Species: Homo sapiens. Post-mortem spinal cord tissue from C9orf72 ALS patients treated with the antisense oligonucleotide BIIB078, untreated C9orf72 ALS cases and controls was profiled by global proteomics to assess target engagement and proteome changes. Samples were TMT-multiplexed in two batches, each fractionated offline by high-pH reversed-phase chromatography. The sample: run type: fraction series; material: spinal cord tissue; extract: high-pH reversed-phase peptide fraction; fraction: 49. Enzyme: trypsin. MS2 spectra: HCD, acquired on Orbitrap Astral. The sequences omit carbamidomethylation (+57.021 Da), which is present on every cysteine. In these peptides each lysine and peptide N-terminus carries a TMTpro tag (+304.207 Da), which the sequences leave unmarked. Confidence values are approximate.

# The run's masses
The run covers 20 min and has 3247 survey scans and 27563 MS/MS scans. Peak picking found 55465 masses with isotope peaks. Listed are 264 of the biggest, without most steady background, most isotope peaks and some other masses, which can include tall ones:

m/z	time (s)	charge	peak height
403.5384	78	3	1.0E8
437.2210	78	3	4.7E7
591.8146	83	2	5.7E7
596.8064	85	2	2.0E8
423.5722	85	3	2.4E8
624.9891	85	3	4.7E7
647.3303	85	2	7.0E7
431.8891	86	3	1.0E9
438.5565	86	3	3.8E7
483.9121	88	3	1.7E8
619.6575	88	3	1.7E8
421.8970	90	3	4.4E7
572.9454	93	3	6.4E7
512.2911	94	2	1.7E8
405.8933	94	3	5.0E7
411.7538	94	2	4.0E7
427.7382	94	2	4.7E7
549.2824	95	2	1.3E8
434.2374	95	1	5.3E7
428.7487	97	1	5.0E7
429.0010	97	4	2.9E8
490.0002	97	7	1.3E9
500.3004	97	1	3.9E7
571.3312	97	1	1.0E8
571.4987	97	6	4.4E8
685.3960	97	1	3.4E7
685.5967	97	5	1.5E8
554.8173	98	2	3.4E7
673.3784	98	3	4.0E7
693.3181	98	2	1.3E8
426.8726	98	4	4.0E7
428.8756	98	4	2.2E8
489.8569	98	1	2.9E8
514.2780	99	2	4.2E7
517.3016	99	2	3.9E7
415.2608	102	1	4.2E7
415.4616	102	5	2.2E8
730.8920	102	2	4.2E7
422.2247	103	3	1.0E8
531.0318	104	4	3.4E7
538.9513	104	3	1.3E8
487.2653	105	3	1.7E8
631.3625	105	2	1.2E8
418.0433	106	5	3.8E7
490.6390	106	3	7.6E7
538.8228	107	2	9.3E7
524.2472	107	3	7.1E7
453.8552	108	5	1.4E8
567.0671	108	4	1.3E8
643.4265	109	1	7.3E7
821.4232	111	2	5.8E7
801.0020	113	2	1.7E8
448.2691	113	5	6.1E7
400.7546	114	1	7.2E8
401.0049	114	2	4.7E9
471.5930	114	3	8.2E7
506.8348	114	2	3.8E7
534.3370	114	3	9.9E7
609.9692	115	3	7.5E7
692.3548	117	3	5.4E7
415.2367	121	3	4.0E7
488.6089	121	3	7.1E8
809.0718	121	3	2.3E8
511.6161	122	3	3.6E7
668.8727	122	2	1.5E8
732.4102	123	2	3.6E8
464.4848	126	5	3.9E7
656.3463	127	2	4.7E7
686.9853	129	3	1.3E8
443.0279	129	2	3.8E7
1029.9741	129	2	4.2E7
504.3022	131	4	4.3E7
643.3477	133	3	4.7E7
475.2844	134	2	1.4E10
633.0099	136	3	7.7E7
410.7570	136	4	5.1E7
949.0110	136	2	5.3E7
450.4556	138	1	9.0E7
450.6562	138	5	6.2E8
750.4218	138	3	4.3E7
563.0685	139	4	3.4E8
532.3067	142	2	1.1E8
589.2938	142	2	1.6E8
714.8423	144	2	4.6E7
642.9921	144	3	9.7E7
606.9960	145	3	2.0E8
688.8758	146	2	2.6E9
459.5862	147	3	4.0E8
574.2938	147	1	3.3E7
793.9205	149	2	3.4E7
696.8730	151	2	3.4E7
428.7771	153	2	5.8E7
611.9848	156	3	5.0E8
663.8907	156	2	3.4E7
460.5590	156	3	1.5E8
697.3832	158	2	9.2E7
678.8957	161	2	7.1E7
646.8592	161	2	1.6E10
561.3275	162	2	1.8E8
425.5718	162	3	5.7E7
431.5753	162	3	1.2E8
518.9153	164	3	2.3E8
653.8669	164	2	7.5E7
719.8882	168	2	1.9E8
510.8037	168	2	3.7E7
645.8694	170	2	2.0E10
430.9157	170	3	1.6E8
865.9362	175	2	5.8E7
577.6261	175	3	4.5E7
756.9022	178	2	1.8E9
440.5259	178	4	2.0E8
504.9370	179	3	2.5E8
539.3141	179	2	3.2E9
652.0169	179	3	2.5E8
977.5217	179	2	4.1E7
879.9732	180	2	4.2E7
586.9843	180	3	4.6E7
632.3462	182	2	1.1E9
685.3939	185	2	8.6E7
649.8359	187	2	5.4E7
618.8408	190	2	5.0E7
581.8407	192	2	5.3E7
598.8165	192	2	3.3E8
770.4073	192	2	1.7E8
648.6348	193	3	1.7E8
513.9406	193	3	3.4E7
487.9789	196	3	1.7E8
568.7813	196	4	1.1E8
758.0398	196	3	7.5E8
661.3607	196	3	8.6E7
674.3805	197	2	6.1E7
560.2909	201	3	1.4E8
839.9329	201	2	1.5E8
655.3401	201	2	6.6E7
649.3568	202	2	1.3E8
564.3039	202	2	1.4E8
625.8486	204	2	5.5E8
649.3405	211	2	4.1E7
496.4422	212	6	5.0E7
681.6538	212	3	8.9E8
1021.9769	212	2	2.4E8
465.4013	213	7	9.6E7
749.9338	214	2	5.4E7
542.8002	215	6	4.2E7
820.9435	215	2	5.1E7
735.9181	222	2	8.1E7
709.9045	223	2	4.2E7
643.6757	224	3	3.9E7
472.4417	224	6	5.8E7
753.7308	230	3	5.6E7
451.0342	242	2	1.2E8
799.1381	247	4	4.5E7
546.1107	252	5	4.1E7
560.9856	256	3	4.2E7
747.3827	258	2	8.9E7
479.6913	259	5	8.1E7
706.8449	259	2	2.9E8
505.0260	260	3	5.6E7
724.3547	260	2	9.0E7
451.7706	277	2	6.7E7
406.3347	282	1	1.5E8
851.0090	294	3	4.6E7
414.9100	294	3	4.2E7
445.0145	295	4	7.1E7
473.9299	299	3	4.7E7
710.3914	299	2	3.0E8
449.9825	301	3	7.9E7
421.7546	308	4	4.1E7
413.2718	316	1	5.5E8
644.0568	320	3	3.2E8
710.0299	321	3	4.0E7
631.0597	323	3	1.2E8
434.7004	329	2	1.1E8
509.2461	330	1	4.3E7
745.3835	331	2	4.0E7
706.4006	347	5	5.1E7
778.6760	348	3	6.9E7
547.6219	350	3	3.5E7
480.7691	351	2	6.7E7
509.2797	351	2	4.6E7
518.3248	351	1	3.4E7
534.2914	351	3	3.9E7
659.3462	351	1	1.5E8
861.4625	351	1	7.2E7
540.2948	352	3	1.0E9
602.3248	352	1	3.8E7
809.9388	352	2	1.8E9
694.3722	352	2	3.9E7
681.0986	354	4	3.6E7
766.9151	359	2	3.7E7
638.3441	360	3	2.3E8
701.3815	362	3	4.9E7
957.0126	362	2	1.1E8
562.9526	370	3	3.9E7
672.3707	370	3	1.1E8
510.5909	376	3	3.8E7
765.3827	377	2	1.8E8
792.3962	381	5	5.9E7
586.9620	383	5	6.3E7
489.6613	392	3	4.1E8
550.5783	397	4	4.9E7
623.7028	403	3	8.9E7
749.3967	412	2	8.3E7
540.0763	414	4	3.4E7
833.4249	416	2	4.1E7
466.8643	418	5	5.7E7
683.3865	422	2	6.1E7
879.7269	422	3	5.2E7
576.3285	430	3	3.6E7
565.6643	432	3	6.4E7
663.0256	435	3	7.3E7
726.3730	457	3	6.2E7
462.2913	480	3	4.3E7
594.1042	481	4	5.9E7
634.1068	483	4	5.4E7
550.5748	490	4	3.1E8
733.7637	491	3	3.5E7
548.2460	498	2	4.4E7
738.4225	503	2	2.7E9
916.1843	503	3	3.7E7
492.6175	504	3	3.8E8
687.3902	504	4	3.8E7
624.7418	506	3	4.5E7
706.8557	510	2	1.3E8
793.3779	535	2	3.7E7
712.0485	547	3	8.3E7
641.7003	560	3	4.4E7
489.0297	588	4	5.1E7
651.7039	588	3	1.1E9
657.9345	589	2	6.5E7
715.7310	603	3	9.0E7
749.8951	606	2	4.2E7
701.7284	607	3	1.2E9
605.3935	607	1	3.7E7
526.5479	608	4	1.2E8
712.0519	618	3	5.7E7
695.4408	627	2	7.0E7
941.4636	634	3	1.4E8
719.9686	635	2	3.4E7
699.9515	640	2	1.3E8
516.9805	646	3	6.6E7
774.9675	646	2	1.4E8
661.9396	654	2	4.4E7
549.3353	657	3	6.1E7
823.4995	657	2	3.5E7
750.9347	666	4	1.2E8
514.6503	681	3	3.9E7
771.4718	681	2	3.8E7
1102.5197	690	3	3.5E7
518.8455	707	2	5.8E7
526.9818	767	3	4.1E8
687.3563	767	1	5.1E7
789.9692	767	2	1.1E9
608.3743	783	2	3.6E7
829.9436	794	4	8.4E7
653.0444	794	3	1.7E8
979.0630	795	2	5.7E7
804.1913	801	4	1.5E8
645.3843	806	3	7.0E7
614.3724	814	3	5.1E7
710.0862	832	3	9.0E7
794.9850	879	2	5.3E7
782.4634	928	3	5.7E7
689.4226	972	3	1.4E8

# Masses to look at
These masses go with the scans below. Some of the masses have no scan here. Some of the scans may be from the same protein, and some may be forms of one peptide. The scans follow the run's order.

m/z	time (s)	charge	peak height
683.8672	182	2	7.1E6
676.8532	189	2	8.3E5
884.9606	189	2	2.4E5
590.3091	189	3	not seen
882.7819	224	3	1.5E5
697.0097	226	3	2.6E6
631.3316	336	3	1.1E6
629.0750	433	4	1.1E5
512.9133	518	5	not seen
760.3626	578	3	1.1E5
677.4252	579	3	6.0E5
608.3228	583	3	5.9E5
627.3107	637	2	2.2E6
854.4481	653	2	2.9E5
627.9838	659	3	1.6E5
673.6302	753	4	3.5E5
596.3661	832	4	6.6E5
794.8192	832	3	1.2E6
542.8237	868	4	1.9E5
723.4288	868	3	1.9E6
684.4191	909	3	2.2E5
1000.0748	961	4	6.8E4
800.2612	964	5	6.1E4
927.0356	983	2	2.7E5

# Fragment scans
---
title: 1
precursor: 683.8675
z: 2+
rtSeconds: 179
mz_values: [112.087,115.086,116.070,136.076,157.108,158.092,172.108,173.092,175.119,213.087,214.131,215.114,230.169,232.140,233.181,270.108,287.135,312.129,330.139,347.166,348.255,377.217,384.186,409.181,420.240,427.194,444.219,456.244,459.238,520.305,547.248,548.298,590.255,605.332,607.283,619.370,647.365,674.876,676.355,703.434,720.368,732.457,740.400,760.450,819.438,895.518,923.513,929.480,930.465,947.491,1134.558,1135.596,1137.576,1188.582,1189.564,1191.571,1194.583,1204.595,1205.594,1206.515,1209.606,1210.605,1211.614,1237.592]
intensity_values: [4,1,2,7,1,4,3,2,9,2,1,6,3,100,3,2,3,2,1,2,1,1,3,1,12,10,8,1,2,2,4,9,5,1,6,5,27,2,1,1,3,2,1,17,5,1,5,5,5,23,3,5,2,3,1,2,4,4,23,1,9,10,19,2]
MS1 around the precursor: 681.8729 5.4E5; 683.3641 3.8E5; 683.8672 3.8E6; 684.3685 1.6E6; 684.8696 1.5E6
Peptide candidates: {"DQVIYPDGR": "firm"}
From: ATP-binding cassette sub-family D member 3 (ABCD3, P28288)
Peak labels: y2 (232.140) | b3 (647.365) | y8 (947.491) | b4 (760.450) | b1 (420.240) | y4-NH3 (427.194) | y1 (175.119) | b2 (548.298) | y4 (444.219) | Imm-Y (136.076) | y2-NH3 (215.114) | y5 (607.283) | y8-NH3 (930.465) | a3 (619.370) | y5-NH3 (590.255) | b5 (923.513) | y7 (819.438) | y8-H2O (929.480) | b7 (1135.596) | y1-NH3 (158.092) | Imm-R-NH3 (112.087) | y6 (720.368) | a2 (520.305) | PD internal (213.087) | PDG internal (270.108) | a4 (732.457) | y3 (347.166) | y2-H2O (214.131) | y1-H2O (157.108) | y3-NH3 (330.139) | a5 (895.518)

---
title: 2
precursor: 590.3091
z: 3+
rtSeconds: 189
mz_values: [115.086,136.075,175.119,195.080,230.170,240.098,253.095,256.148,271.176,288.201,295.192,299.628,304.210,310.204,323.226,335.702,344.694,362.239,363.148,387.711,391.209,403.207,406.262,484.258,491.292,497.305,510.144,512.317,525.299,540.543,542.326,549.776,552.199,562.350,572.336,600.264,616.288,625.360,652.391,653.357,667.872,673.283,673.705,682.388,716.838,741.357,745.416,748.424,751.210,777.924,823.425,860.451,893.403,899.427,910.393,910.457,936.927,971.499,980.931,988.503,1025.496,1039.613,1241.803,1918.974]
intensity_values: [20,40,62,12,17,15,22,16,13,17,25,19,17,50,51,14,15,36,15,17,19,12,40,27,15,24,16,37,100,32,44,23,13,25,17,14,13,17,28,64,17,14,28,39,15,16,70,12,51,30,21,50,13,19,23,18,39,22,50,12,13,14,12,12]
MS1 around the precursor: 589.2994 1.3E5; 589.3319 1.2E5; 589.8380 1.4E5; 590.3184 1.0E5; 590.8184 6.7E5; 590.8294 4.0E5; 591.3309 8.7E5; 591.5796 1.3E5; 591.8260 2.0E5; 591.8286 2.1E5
Peptide candidates: {"GYQQQDSQELLR": "firm"}
From: Ubiquitin carboxyl-terminal hydrolase 16 (USP16, Q9Y5T5)
Peak labels: b2 (525.299) | y6 (745.416) | b3 (653.357) | y1 (175.119) | y7 (860.451) | Imm-Y (136.075) | y4-H2O (512.317) | b1 (362.239) | a2 (497.305) | y9-H2O(2+) (549.776) | a3 (625.360) | y2 (288.201) | y2-NH3 (271.176) | y8 (988.503)

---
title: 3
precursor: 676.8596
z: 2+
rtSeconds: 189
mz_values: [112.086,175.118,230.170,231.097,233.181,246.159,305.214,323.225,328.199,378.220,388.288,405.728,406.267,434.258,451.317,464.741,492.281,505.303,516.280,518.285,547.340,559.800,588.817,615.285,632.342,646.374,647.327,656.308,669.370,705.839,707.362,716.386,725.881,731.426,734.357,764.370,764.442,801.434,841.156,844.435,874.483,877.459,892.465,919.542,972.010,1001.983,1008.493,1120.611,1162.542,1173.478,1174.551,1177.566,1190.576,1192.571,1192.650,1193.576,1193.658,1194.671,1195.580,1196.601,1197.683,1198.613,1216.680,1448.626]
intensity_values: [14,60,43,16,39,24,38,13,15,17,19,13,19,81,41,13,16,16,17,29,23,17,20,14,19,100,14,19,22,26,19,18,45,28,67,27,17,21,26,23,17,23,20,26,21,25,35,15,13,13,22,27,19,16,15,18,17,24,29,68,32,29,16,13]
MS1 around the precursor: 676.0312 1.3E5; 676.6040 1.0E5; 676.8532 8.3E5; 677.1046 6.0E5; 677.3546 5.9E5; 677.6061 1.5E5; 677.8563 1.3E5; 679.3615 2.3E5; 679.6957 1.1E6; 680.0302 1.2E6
Peptide candidates: {"EASDGIMVAR": "firm"}
From: Pyruvate kinase PKM (PKM, P14618)
Peak labels: y6 (646.374) | b1 (434.258) | y1 (175.118) | intact tag (305.214) | b7 (1008.493) | b5 (764.370) | y2 (246.159) | b6 (877.459) | a1 (406.267) | b4 (707.362) | b2 (505.303) | y3-NH3 (328.199) | Imm-R-NH3 (112.086)

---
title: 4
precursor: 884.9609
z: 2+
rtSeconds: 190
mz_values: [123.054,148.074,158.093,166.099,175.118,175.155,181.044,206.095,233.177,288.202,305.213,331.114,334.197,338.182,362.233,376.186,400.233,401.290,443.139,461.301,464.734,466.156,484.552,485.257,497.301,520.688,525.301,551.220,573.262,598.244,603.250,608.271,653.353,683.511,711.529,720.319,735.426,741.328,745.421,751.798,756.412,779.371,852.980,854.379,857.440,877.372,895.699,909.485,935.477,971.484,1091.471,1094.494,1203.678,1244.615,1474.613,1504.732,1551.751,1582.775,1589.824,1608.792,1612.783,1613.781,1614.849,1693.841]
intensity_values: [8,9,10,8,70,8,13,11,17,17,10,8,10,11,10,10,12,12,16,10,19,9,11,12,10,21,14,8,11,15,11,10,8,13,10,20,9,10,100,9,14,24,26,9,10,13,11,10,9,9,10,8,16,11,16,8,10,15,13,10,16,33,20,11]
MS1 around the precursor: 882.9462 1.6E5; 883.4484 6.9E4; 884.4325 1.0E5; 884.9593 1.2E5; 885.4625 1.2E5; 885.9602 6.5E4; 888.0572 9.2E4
Same neutral mass as scan 2, in a different charge state and at about the same time. Shared peaks include that scan's b1, b2, b3, y1, y2 and y6.
Peptide candidates: {"GYQQQDSQELLR": "firm"}
From: Ubiquitin carboxyl-terminal hydrolase 16 (USP16, Q9Y5T5)
Peak labels: y6 (745.421) | y1 (175.118) | y2 (288.202) | b2 (525.301) | y3 (401.290) | y10 (1244.615) | intact tag (305.213) | a2 (497.301) | y1-NH3 (158.093) | b5 (909.485) | b1 (362.233) | y8-NH3 (971.484) | b7-NH3 (1094.494) | b3 (653.353)

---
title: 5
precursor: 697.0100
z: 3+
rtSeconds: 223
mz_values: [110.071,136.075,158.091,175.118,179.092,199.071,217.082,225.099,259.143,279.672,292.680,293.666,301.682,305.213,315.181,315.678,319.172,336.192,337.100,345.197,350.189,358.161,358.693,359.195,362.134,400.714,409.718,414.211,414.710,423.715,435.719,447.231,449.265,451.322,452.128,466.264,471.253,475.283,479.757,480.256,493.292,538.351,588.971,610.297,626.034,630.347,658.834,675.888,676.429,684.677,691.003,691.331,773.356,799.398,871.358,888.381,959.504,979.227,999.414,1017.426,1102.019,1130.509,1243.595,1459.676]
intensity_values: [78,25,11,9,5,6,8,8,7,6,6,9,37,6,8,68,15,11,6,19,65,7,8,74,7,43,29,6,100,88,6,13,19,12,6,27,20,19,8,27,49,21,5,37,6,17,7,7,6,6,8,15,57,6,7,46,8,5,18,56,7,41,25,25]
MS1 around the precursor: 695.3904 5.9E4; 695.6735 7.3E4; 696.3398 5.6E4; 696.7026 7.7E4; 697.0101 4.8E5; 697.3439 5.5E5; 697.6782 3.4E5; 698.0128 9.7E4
Peptide candidates: {"STHSELLEDYYQSGR": "firm"}
From: ATP-binding cassette sub-family D member 3 (ABCD3, P28288)
Peak labels: b5-H2O(2+) (414.710) | b5(2+) (423.715) | Imm-H (110.071) | b4(2+) (359.195) | b3(2+) (315.678) | b4-H2O(2+) (350.189) | y6 (773.356) | y8 (1017.426) | b2 (493.292) | y7 (888.381) | y9 (1130.509) | y5 (610.297) | b6(2+) (480.256) | y10 (1243.595) | y12 (1459.676) | Imm-Y (136.075) | b6-H2O(2+) (471.253) | b2-H2O (475.283) | y8-H2O (999.414) | b3 (630.347) | parent-NH3(3+) (691.331) | y3 (319.172) | y4 (447.231) | y1-NH3 (158.091) | y1 (175.118) | parent-H2O(3+) (691.003) | HS internal (225.099) | b6 (959.504) | SE internal (217.082) | b9(2+) (658.834) | LED internal (358.161) | y7-NH3 (871.358) | intact tag (305.213) | SE-H2O internal (199.071)

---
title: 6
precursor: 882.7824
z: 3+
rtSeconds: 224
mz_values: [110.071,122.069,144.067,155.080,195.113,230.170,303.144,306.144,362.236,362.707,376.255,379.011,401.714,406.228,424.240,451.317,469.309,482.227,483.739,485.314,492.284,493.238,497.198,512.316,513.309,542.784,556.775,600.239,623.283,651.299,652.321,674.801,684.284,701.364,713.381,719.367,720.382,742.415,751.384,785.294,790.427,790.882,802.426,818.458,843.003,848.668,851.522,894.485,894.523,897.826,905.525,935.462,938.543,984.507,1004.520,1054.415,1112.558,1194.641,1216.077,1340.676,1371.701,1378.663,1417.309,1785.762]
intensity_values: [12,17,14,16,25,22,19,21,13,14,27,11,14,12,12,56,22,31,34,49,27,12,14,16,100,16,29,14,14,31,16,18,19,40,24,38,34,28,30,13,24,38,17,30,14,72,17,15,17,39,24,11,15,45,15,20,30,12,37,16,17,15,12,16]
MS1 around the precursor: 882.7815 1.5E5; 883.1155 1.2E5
Peptide candidates: {"AHPNMEAGPPESGESTDALK": "firm"}
From: Caspase-4 (CASP4, P49662)
Peak labels: b2 (513.309) | y1 (451.317) | a2 (485.314) | b6 (984.507) | y11(2+) (719.367) | b6-H2O(2+) (483.739) | b8 (1112.558) | b8(2+) (556.775) | b1 (376.255) | y5 (851.522) | y10 (1340.676) | y6 (938.543) | PNMEAG internal (600.239) | b4(2+) (362.707) | y9-NH3 (1194.641) | Imm-H (110.071)

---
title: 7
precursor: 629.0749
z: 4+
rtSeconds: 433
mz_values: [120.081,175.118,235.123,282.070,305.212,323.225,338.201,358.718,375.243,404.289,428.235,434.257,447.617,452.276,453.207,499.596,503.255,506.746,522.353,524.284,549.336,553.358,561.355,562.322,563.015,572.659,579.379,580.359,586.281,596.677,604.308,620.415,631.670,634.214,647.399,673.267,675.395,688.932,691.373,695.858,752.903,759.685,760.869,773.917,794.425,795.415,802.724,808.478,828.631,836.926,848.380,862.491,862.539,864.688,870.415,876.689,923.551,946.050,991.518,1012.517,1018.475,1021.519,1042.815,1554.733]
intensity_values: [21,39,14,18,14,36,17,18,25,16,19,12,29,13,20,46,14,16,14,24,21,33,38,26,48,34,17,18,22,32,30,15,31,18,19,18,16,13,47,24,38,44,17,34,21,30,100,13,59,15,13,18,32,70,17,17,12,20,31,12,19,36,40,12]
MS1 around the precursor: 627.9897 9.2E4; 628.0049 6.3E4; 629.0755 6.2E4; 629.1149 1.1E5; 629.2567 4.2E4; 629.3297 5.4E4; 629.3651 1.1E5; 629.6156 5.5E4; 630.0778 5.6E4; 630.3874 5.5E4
Peptide candidates: {"EQIVVDLSHPGVSEDDQVSR": "good"}
From: UDP-glucose 6-dehydrogenase (UGDH, O60701)
Peak labels: y1 (175.118) | y5 (604.308) | b2 (562.322) | a3 (647.399) | y16(2+) (870.415) | b3 (675.395) | intact tag (305.212) | y7 (848.380) | b1 (434.257)

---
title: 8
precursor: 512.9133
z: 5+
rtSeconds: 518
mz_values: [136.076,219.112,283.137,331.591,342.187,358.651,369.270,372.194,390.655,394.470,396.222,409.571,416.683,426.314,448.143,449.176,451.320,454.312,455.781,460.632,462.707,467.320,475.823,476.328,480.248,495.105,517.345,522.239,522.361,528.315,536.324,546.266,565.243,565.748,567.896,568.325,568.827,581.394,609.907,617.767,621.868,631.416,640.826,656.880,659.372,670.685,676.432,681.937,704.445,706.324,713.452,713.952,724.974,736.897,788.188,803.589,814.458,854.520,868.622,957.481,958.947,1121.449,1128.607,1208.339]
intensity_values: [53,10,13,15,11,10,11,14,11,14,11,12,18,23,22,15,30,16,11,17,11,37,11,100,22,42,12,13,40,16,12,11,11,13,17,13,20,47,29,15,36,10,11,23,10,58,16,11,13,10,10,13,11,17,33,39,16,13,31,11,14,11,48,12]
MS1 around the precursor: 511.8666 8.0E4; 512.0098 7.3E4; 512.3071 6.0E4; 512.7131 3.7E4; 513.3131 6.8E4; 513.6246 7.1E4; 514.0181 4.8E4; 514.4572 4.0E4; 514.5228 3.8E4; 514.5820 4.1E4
Peptide candidates: {"KLTPITYPQGLAM[Oxidation]AK": "good"}
From: Ras-related C3 botulinum toxin substrate 1 (RAC1, P63000)
Peak labels: b3(2+) (476.328) | Imm-Y (136.076) | b5(2+) (581.394) | y2 (522.361) | b3-H2O(2+) (467.320) | y1 (451.320) | y4-CH4SO (676.432) | b7(2+) isotope (713.952) | b10(2+) (854.520) | b7-H2O(2+) (704.445) | y8(2+) (568.325) | y8-CH4SO(2+) (536.324) | PQGL internal (396.222) | b7(2+) (713.452)

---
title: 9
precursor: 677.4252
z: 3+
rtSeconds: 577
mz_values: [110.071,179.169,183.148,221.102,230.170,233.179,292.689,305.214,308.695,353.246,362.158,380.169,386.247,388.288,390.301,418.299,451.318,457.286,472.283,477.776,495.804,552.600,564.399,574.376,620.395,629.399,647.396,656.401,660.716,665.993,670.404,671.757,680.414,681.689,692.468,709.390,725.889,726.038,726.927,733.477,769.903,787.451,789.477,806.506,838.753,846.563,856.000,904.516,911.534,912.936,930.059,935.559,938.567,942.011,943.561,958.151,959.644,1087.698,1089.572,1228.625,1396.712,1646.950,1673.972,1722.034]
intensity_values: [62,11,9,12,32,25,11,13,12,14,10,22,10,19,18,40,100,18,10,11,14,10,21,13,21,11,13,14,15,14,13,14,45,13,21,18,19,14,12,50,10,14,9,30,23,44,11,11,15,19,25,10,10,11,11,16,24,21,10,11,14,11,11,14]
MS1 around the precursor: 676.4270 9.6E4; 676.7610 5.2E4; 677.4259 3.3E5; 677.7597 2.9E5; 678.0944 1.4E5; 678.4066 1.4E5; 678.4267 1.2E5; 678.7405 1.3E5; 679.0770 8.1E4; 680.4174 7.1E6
Peptide candidates: {"LTTLLLQHNQIK": "firm"}
From: Leucine-rich repeat-containing protein 17 (LRRC17, Q8N6Y2)
Peak labels: y1 (451.318) | Imm-H (110.071) | b4 (733.477) | b5 (846.563) | b1 (418.299) | y4 (806.506) | b6 (959.644) | QHN internal (380.169) | b7 (1087.698) | b3 (620.395) | y3 (692.468) | y2 (564.399) | a1 (390.301) | parent-NH3(3+) (671.757) | intact tag (305.214) | y5 (943.561) | y5(2+) (472.283) | y4-NH3 (789.477)

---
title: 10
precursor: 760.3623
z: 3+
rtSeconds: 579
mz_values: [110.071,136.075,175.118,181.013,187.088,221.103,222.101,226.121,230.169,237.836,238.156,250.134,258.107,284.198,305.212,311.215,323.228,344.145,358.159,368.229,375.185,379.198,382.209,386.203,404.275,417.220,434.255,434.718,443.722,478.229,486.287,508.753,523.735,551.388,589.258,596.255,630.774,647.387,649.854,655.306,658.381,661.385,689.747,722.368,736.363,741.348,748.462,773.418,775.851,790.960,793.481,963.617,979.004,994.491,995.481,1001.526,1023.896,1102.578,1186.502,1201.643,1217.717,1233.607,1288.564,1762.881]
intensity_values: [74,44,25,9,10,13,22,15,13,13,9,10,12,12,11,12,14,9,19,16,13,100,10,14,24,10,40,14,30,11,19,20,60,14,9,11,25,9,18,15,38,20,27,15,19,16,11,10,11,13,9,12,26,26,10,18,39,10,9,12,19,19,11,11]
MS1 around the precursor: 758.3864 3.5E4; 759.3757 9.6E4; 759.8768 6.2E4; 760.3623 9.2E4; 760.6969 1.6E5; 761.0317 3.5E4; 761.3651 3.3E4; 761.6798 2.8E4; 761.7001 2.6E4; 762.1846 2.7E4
Peptide candidates: {"EWHECMTLDDLEQLR": "firm"}
From: DNA ligase 4 (LIG4, P49917)
Peak labels: b3(2+) (379.198) | Imm-H (110.071) | b5(2+) (523.735) | b1 (434.255) | y5 (658.381) | b4(2+) (443.722) | y1 (175.118) | b7-H2O(2+) (630.774) | y10 (1233.607) | DLE internal (358.159) | y8 (1001.526) | b4-H2O(2+) (434.718) | intact tag (305.212) | y9 (1102.578) | y6 (773.418) | b6(2+) (589.258) | LDD internal (344.145)

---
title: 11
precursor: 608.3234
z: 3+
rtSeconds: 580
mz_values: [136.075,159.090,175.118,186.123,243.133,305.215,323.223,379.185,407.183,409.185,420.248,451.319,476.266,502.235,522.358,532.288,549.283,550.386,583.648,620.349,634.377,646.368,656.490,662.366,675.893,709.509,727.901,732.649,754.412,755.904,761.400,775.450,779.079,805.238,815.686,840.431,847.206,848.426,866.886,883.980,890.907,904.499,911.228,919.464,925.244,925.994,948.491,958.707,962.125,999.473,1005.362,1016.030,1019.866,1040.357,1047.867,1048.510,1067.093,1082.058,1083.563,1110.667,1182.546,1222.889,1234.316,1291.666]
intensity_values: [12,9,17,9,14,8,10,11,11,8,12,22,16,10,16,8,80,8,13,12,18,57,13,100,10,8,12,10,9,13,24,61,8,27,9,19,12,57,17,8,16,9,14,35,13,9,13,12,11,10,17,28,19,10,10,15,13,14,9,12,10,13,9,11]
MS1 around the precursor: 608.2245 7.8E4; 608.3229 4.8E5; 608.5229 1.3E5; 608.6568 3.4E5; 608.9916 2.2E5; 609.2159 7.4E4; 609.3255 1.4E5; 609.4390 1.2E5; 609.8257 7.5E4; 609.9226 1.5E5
Compared with scan 3, the neutral mass is about 470.24 Da heavier. Recurring here: that scan's y1 and y6. Moved by the same mass: scan 3's b1 to 904.499 (b5 here).
Peptide candidates: {"DEILEASDGIMVAR": "firm"}
From: Pyruvate kinase PKM (PKM, P14618)
Peak labels: b3 (662.366) | b2 (549.283) | b4 (775.450) | y6 (646.368) | y8 (848.426) | y9 (919.464) | y7 (761.400) | a3 (634.377) | y1 (175.118) | y4 (476.266) | y10 (1048.510) | EI internal (243.133) | b1 (420.248) | b5 (904.499) | intact tag (305.215)

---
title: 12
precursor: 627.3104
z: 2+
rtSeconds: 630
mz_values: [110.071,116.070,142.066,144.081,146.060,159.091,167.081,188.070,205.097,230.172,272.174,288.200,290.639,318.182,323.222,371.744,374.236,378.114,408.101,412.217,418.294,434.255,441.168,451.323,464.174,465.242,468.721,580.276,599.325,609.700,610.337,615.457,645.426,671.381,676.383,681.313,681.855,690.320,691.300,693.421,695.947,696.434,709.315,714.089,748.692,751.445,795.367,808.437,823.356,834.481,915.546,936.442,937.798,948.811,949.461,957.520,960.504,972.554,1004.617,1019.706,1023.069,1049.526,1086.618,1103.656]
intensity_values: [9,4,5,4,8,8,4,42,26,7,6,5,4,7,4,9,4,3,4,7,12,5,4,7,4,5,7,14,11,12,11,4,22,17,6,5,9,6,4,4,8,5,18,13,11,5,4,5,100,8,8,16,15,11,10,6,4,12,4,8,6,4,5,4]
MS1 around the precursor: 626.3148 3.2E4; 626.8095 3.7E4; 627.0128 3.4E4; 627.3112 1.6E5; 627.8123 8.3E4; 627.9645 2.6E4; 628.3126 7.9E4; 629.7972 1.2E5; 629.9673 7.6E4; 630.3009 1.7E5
Peptide candidates: {"CDENILW": "firm"}
From: Pyruvate kinase PKM (PKM, P14618)
Peak labels: b4 (823.356) | y1 (205.097) | b3 (709.315) | b5 (936.442) | b2 (580.276) | Imm-W (159.091) | y2 (318.182) | b1 (465.242) | a3 (681.313) | b6 (1049.526) | b3-H2O (691.300) | a4 (795.367)

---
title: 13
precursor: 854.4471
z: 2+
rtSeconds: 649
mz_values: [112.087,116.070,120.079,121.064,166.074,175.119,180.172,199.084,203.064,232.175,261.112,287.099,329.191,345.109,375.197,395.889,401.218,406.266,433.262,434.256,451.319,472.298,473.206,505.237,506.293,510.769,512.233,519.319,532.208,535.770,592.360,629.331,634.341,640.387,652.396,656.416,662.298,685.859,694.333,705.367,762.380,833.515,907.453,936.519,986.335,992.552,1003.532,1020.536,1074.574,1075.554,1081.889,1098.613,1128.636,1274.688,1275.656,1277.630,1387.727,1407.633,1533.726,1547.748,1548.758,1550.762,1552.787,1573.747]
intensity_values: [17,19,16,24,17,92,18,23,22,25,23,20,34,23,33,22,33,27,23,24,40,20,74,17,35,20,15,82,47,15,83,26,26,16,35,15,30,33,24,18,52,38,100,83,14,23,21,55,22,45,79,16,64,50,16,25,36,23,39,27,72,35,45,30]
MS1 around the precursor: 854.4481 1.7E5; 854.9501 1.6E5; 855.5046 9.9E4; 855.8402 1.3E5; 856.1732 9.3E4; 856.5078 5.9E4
Peptide candidates: {"EAEAMALLAEAER": "firm"}
From: Alpha-soluble NSF attachment protein (NAPA, P54920)
Peak labels: b6 (907.453) | y1 (175.119) | b7 (1020.536) | y3 (375.197) | a1 (406.266) | b3 (634.341) | b1 (434.256) | y10 (1074.574) | y9 (1003.532) | b4 (705.367) | Imm-R-NH3 (112.087)

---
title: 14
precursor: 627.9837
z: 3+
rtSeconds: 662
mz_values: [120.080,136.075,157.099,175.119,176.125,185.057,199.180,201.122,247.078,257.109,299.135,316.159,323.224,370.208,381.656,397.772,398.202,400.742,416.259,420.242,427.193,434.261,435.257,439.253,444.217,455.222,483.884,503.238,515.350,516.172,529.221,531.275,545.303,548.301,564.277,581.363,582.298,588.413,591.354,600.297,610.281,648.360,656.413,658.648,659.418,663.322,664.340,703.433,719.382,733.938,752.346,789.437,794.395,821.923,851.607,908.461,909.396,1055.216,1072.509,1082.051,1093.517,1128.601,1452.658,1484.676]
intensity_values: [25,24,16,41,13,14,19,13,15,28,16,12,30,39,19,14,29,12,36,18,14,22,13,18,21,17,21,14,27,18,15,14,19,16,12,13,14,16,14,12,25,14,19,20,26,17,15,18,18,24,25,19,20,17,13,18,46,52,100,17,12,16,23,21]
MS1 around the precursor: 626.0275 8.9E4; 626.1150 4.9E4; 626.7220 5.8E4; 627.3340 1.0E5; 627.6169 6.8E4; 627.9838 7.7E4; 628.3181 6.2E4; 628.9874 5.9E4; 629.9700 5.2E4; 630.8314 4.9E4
Peptide candidates: {"DQDMDIAMIEQLR": "firm"}
From: Leucine-rich repeat and calponin homology domain-containing protein 1 (LRCH1, Q9Y2L9)
Peak labels: b5 (909.396) | y1 (175.119) | y3 (416.259) | y4 (545.303) | y6 (789.437) | b1 (420.242) | b3 (663.322) | b2 (548.301) | b2-NH3 (531.275) | b7 (1093.517)

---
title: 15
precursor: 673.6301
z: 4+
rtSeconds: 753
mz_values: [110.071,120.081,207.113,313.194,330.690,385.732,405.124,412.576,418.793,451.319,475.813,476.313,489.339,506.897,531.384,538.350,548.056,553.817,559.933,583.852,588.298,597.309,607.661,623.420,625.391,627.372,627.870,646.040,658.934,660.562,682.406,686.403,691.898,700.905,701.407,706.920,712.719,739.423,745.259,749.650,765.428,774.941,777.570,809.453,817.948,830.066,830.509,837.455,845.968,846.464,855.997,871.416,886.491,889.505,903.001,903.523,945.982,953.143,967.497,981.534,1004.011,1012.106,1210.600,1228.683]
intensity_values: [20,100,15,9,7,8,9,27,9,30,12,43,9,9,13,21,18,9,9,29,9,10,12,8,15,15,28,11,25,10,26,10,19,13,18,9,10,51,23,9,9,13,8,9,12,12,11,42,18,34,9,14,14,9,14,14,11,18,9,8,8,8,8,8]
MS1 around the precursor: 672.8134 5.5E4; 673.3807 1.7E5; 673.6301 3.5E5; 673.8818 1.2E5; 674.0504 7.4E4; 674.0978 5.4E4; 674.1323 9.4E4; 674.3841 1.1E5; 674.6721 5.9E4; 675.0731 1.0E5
Peptide candidates: {"VKN[Deamidated]SQSFFSGLFGGSSK as its M+1 isotope": "fair", "VKNSQ[Deamidated]SFFSGLFGGSSK as its M+1 isotope": "speculative"}
From: Alpha-soluble NSF attachment protein (NAPA, P54920)
Peak labels, assuming the first: Imm-F (120.081) | y5 (739.423) | b3(2+) (476.313) | b10-H2O(2+) (837.455) | b10(2+) (846.464) | y1 (451.319) | b5(2+) (583.852) | b6(2+) isotope (627.870) | y4 (682.406) | y2 (538.350) | b7-H2O(2+) (691.898) | b7(2+) isotope (701.407) | y3 (625.391) | b6(2+) (627.372) | b11(2+) (903.001) | y6 (886.491) | b7(2+) (700.905) | b9(2+) (817.948) | b2(2+) (418.793) | y3(2+) (313.194) | b8-H2O(2+) (765.428)

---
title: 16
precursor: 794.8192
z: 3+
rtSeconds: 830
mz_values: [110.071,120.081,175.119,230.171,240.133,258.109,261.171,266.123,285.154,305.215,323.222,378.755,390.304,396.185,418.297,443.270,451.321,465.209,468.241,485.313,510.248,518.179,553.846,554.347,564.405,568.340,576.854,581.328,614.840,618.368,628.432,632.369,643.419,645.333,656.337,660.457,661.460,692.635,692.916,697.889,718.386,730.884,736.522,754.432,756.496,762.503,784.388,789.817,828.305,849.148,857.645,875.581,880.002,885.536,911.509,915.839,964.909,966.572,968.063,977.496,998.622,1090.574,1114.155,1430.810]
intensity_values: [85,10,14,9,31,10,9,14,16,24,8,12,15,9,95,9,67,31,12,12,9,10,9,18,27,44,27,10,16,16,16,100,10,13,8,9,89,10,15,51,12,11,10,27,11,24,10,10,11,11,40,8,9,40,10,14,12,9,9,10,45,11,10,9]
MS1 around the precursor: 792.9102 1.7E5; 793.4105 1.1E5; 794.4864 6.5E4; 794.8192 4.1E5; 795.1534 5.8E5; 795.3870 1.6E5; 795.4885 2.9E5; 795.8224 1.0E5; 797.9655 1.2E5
Peptide candidates: {"IPLQELHQMILTPIK": "firm"}
From: Protein Smaug homolog 1 (SAMD4A, Q9UPU9)
Peak labels: b8(2+) (632.369) | b1 (418.297) | y3 (661.460) | Imm-H (110.071) | y1 (451.321) | b9(2+) (697.889) | b6 (998.622) | b7(2+) (568.340) | b5 (885.536) | b10(2+) (754.432) | y2 (564.405) | intact tag (305.215) | y4 (762.503) | b3 (628.432) | a1 (390.304) | y9(2+) (692.916) | HQ internal (266.123) | PLQE internal (468.241) | PLQELH internal (718.386) | b4 (756.496) | QE internal (258.109) | PLQEL internal (581.328) | LHQM internal (510.248) | b14(2+) (966.572) | y5 (875.581)

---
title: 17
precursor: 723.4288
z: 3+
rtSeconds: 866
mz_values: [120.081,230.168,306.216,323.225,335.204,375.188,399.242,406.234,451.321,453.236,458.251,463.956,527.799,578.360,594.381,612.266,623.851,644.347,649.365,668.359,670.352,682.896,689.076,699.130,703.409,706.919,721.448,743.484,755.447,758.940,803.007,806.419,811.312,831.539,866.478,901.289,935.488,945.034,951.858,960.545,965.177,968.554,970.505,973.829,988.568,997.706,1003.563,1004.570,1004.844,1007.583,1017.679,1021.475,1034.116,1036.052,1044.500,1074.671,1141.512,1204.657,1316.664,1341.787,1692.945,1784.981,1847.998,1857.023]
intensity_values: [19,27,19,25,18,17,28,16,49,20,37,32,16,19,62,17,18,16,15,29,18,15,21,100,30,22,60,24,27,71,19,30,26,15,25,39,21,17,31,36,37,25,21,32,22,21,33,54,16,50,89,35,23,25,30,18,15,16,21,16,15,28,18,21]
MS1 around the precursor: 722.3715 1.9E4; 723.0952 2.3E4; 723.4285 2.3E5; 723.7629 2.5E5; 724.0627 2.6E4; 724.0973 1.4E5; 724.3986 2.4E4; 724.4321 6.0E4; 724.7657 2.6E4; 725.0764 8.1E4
Peptide candidates: {"FTDALELLRPWAK": "good"}
From: Tetratricopeptide repeat protein 39B (TTC39B, Q5VTQ0)
Peak labels: y7(2+) (594.381) | y1 (451.321) | b3 (668.359) | y9-NH3(2+) (706.919) | Imm-F (120.081) | y6 (1074.671)

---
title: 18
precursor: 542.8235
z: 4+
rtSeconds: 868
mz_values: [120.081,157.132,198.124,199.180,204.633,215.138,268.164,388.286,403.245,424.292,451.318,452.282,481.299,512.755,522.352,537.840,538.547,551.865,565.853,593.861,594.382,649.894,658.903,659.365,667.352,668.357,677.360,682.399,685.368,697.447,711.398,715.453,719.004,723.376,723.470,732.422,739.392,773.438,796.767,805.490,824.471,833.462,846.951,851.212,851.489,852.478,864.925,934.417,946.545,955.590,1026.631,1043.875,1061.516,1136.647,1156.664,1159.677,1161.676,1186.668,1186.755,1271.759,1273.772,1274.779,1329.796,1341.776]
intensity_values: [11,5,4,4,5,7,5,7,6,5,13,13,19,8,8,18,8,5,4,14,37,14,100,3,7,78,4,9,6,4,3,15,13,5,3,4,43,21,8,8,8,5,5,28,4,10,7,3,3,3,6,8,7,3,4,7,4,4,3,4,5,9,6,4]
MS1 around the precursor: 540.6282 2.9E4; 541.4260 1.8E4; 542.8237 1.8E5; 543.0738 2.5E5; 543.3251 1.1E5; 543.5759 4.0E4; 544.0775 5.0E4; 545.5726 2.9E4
Same neutral mass as scan 17, in a different charge state and at about the same time. The peaks in common include that scan's b3, y1 and y7(2+).
Peptide candidates: {"FTDALELLRPWAK": "firm"}
From: Tetratricopeptide repeat protein 39B (TTC39B, Q5VTQ0)
Peak labels: y8(2+) (658.903) | b3 (668.357) | b4 (739.392) | y7(2+) (594.382) | y5(2+) (481.299) | y6(2+) (537.840) | y9(2+) (715.453) | y8-H2O(2+) (649.894) | y1 (451.318) | b1 (452.282) | Imm-F (120.081) | b5 (852.478) | b9(2+) (682.399) | y2 (522.352) | y4 (805.490) | y4(2+) (403.245) | a1 (424.292) | a4 (711.398)

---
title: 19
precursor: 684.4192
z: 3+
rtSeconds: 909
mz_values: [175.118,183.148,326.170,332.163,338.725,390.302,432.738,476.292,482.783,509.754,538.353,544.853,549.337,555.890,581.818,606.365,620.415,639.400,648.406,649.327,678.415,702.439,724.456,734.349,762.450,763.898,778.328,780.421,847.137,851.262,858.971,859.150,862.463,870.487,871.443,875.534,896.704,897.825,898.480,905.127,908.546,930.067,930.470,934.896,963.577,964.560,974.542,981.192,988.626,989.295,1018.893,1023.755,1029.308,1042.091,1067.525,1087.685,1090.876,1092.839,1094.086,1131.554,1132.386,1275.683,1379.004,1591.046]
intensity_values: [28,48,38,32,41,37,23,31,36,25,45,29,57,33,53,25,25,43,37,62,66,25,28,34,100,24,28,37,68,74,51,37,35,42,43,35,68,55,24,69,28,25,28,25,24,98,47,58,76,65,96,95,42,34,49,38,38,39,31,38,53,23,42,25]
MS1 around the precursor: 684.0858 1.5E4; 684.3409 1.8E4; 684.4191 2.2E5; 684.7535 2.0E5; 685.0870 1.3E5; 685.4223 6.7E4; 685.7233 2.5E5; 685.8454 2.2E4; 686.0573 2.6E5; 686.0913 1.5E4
Peptide candidates: {"LMVNLLVPLDTSK": "firm"}
From: Myotubularin-related protein 13 (SBF2, Q86WG5)
Peak labels: b4 (762.450) | y6 (964.560) | b6 (988.626) | parent-H2O(3+) (678.415) | b2 (549.337) | y2 (538.353) | y3 (639.400) | PLD internal (326.170) | b7 (1087.685) | b3 (648.406) | a1 (390.302) | y6(2+) (482.783) | b5 (875.534) | a3 (620.415)

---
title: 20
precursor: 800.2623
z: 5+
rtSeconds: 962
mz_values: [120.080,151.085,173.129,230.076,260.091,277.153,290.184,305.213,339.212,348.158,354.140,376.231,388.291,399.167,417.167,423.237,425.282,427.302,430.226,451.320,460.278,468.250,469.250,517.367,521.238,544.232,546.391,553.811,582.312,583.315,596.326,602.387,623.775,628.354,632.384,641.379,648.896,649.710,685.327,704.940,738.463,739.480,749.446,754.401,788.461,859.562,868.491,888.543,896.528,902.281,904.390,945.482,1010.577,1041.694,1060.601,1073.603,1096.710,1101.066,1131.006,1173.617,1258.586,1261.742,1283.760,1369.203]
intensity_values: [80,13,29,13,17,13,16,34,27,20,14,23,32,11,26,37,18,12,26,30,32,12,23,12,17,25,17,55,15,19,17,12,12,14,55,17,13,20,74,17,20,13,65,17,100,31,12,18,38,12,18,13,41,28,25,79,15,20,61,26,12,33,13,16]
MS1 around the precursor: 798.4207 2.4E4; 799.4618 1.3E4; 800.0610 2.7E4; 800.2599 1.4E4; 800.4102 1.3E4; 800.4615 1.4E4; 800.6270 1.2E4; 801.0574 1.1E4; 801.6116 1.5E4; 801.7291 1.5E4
Peptide candidates: {"SPIFFNYLYSPLEIEALKPNVNVSSLK as its M+2 isotope": "good"}
From: Myotubularin-related protein 13 (SBF2, Q86WG5)
Peak labels: Imm-F (120.080) | b4 (749.446) | b6 (1010.577) | b5 (896.528) | intact tag (305.213) | y9 (1261.742) | y1 (451.320) | b7 (1173.617) | y4 (738.463) | YSP internal (348.158) | PLEIE internal isotope (583.315) | y2-H2O (546.391) | PLEIE internal (582.312) | b3 (602.387)

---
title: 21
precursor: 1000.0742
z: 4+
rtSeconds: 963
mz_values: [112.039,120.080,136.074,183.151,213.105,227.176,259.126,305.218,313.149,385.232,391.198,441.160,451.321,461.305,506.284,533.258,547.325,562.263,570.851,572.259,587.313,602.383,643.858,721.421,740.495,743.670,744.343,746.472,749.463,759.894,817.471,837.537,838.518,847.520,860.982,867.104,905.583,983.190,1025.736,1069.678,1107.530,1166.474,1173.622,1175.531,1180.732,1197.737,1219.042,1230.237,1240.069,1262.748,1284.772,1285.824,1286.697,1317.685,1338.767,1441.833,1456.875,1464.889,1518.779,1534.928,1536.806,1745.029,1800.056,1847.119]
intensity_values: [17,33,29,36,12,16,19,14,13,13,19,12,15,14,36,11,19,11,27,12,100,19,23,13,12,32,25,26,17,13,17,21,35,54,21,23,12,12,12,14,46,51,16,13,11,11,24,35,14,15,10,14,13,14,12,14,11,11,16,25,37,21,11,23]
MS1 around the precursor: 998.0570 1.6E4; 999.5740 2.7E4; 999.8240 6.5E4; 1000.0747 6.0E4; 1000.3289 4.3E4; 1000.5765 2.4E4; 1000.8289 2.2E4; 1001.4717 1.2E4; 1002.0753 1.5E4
Peptide candidates: {"SPIFFNYLYSPLEIEALKPNVNVSSLK as its M+2 isotope": "good"}
From: Myotubularin-related protein 13 (SBF2, Q86WG5)
Peak labels: y10(2+) (847.520) | b10 (1536.806) | y10-H2O(2+) (838.518) | y17(2+) (1230.237) | Imm-F (120.080) | Imm-Y (136.074) | EALK internal (746.472) | y5 (837.537) | b3 (602.383) | NYL internal (391.198) | b4 (749.463) | b7 (1173.622) | b10-H2O (1518.779) | y1 (451.321) | a2 (461.305) | b8 (1286.697)

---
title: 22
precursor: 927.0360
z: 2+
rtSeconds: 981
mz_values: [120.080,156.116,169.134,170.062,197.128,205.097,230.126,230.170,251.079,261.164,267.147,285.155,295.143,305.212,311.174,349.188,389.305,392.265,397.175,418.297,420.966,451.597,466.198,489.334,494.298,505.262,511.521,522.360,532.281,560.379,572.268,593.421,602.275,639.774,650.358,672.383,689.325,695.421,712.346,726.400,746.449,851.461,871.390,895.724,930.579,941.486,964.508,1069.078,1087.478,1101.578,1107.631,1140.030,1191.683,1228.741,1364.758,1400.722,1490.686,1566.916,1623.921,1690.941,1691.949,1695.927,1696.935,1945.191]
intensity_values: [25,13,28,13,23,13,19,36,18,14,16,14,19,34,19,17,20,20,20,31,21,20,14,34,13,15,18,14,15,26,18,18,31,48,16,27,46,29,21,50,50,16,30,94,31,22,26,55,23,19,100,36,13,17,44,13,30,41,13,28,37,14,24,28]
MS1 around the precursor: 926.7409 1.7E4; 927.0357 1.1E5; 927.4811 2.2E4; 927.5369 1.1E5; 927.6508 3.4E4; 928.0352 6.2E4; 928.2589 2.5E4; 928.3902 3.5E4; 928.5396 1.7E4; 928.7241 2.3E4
Peptide candidates: {"IAAWPVSEFFLIR": "good"}
From: Dolichyldiphosphatase 1 (DOLPP1, Q86YN1)
Peak labels: b4 (746.449) | b2 (489.334) | intact tag (305.212) | b1 (418.297) | y5 (695.421) | Imm-F (120.080)

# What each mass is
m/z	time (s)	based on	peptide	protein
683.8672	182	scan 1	DQVIYPDGR	ABCD3
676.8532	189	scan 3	EASDGIMVAR	PKM
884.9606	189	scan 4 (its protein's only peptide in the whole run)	GYQQQDSQELLR	USP16 (rests on one peptide)
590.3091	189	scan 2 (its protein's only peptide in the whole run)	GYQQQDSQELLR	USP16 (rests on one peptide)
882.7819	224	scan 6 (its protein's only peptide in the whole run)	AHPNMEAGPPESGESTDALK	CASP4 (rests on one peptide)
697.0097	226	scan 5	STHSELLEDYYQSGR	ABCD3
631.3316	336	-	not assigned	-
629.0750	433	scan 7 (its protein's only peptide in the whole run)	EQIVVDLSHPGVSEDDQVSR	UGDH (rests on one peptide)
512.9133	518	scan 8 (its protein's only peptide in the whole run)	KLTPITYPQGLAM[Oxidation]AK	RAC1 (rests on one peptide)
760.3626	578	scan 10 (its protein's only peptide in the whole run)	EWHECMTLDDLEQLR	LIG4 (rests on one peptide)
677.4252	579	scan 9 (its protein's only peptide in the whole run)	LTTLLLQHNQIK	LRRC17 (rests on one peptide)
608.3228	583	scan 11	DEILEASDGIMVAR	PKM
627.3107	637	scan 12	CDENILW	PKM
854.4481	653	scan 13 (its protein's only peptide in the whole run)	EAEAMALLAEAER	NAPA (rests on one peptide)
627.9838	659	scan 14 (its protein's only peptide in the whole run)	DQDMDIAMIEQLR	LRCH1 (rests on one peptide)
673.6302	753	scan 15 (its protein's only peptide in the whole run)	VKN[Deamidated]SQSFFSGLFGGSSK as its M+1 isotope (uncertain)	NAPA (rests on one peptide)
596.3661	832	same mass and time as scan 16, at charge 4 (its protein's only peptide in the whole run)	IPLQELHQMILTPIK	SAMD4A (rests on one peptide)
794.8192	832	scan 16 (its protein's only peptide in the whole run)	IPLQELHQMILTPIK	SAMD4A (rests on one peptide)
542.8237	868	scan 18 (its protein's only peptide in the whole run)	FTDALELLRPWAK	TTC39B (rests on one peptide)
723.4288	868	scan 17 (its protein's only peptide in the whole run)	FTDALELLRPWAK	TTC39B (rests on one peptide)
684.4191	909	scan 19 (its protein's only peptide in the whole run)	LMVNLLVPLDTSK	SBF2 (rests on one peptide)
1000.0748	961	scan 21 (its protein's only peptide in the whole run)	SPIFFNYLYSPLEIEALKPNVNVSSLK as its M+2 isotope	SBF2 (rests on one peptide)
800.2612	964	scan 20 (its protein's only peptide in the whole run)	SPIFFNYLYSPLEIEALKPNVNVSSLK as its M+2 isotope	SBF2 (rests on one peptide)
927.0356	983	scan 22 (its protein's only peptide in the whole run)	IAAWPVSEFFLIR	DOLPP1 (rests on one peptide)

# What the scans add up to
- Scans 1 and 5: 2 peptides of ATP-binding cassette sub-family D member 3 (ABCD3, P28288). These scans cover residues 348-362 and 521-529 of its 659 residues.
- Scans 3, 11 and 12: 3 peptides of Pyruvate kinase PKM (PKM, P14618). These scans cover residues 152-158 and 281-294 of its 531 residues.
- Scans 13 and 15: 2 peptides of Alpha-soluble NSF attachment protein (NAPA, P54920). These scans cover residues 7-19 and 21-37 of its 295 residues.
- Scans 19, 20 and 21: 2 peptides of Myotubularin-related protein 13 (SBF2, Q86WG5). These scans cover residues 753-765 and 1552-1578 of its 1849 residues.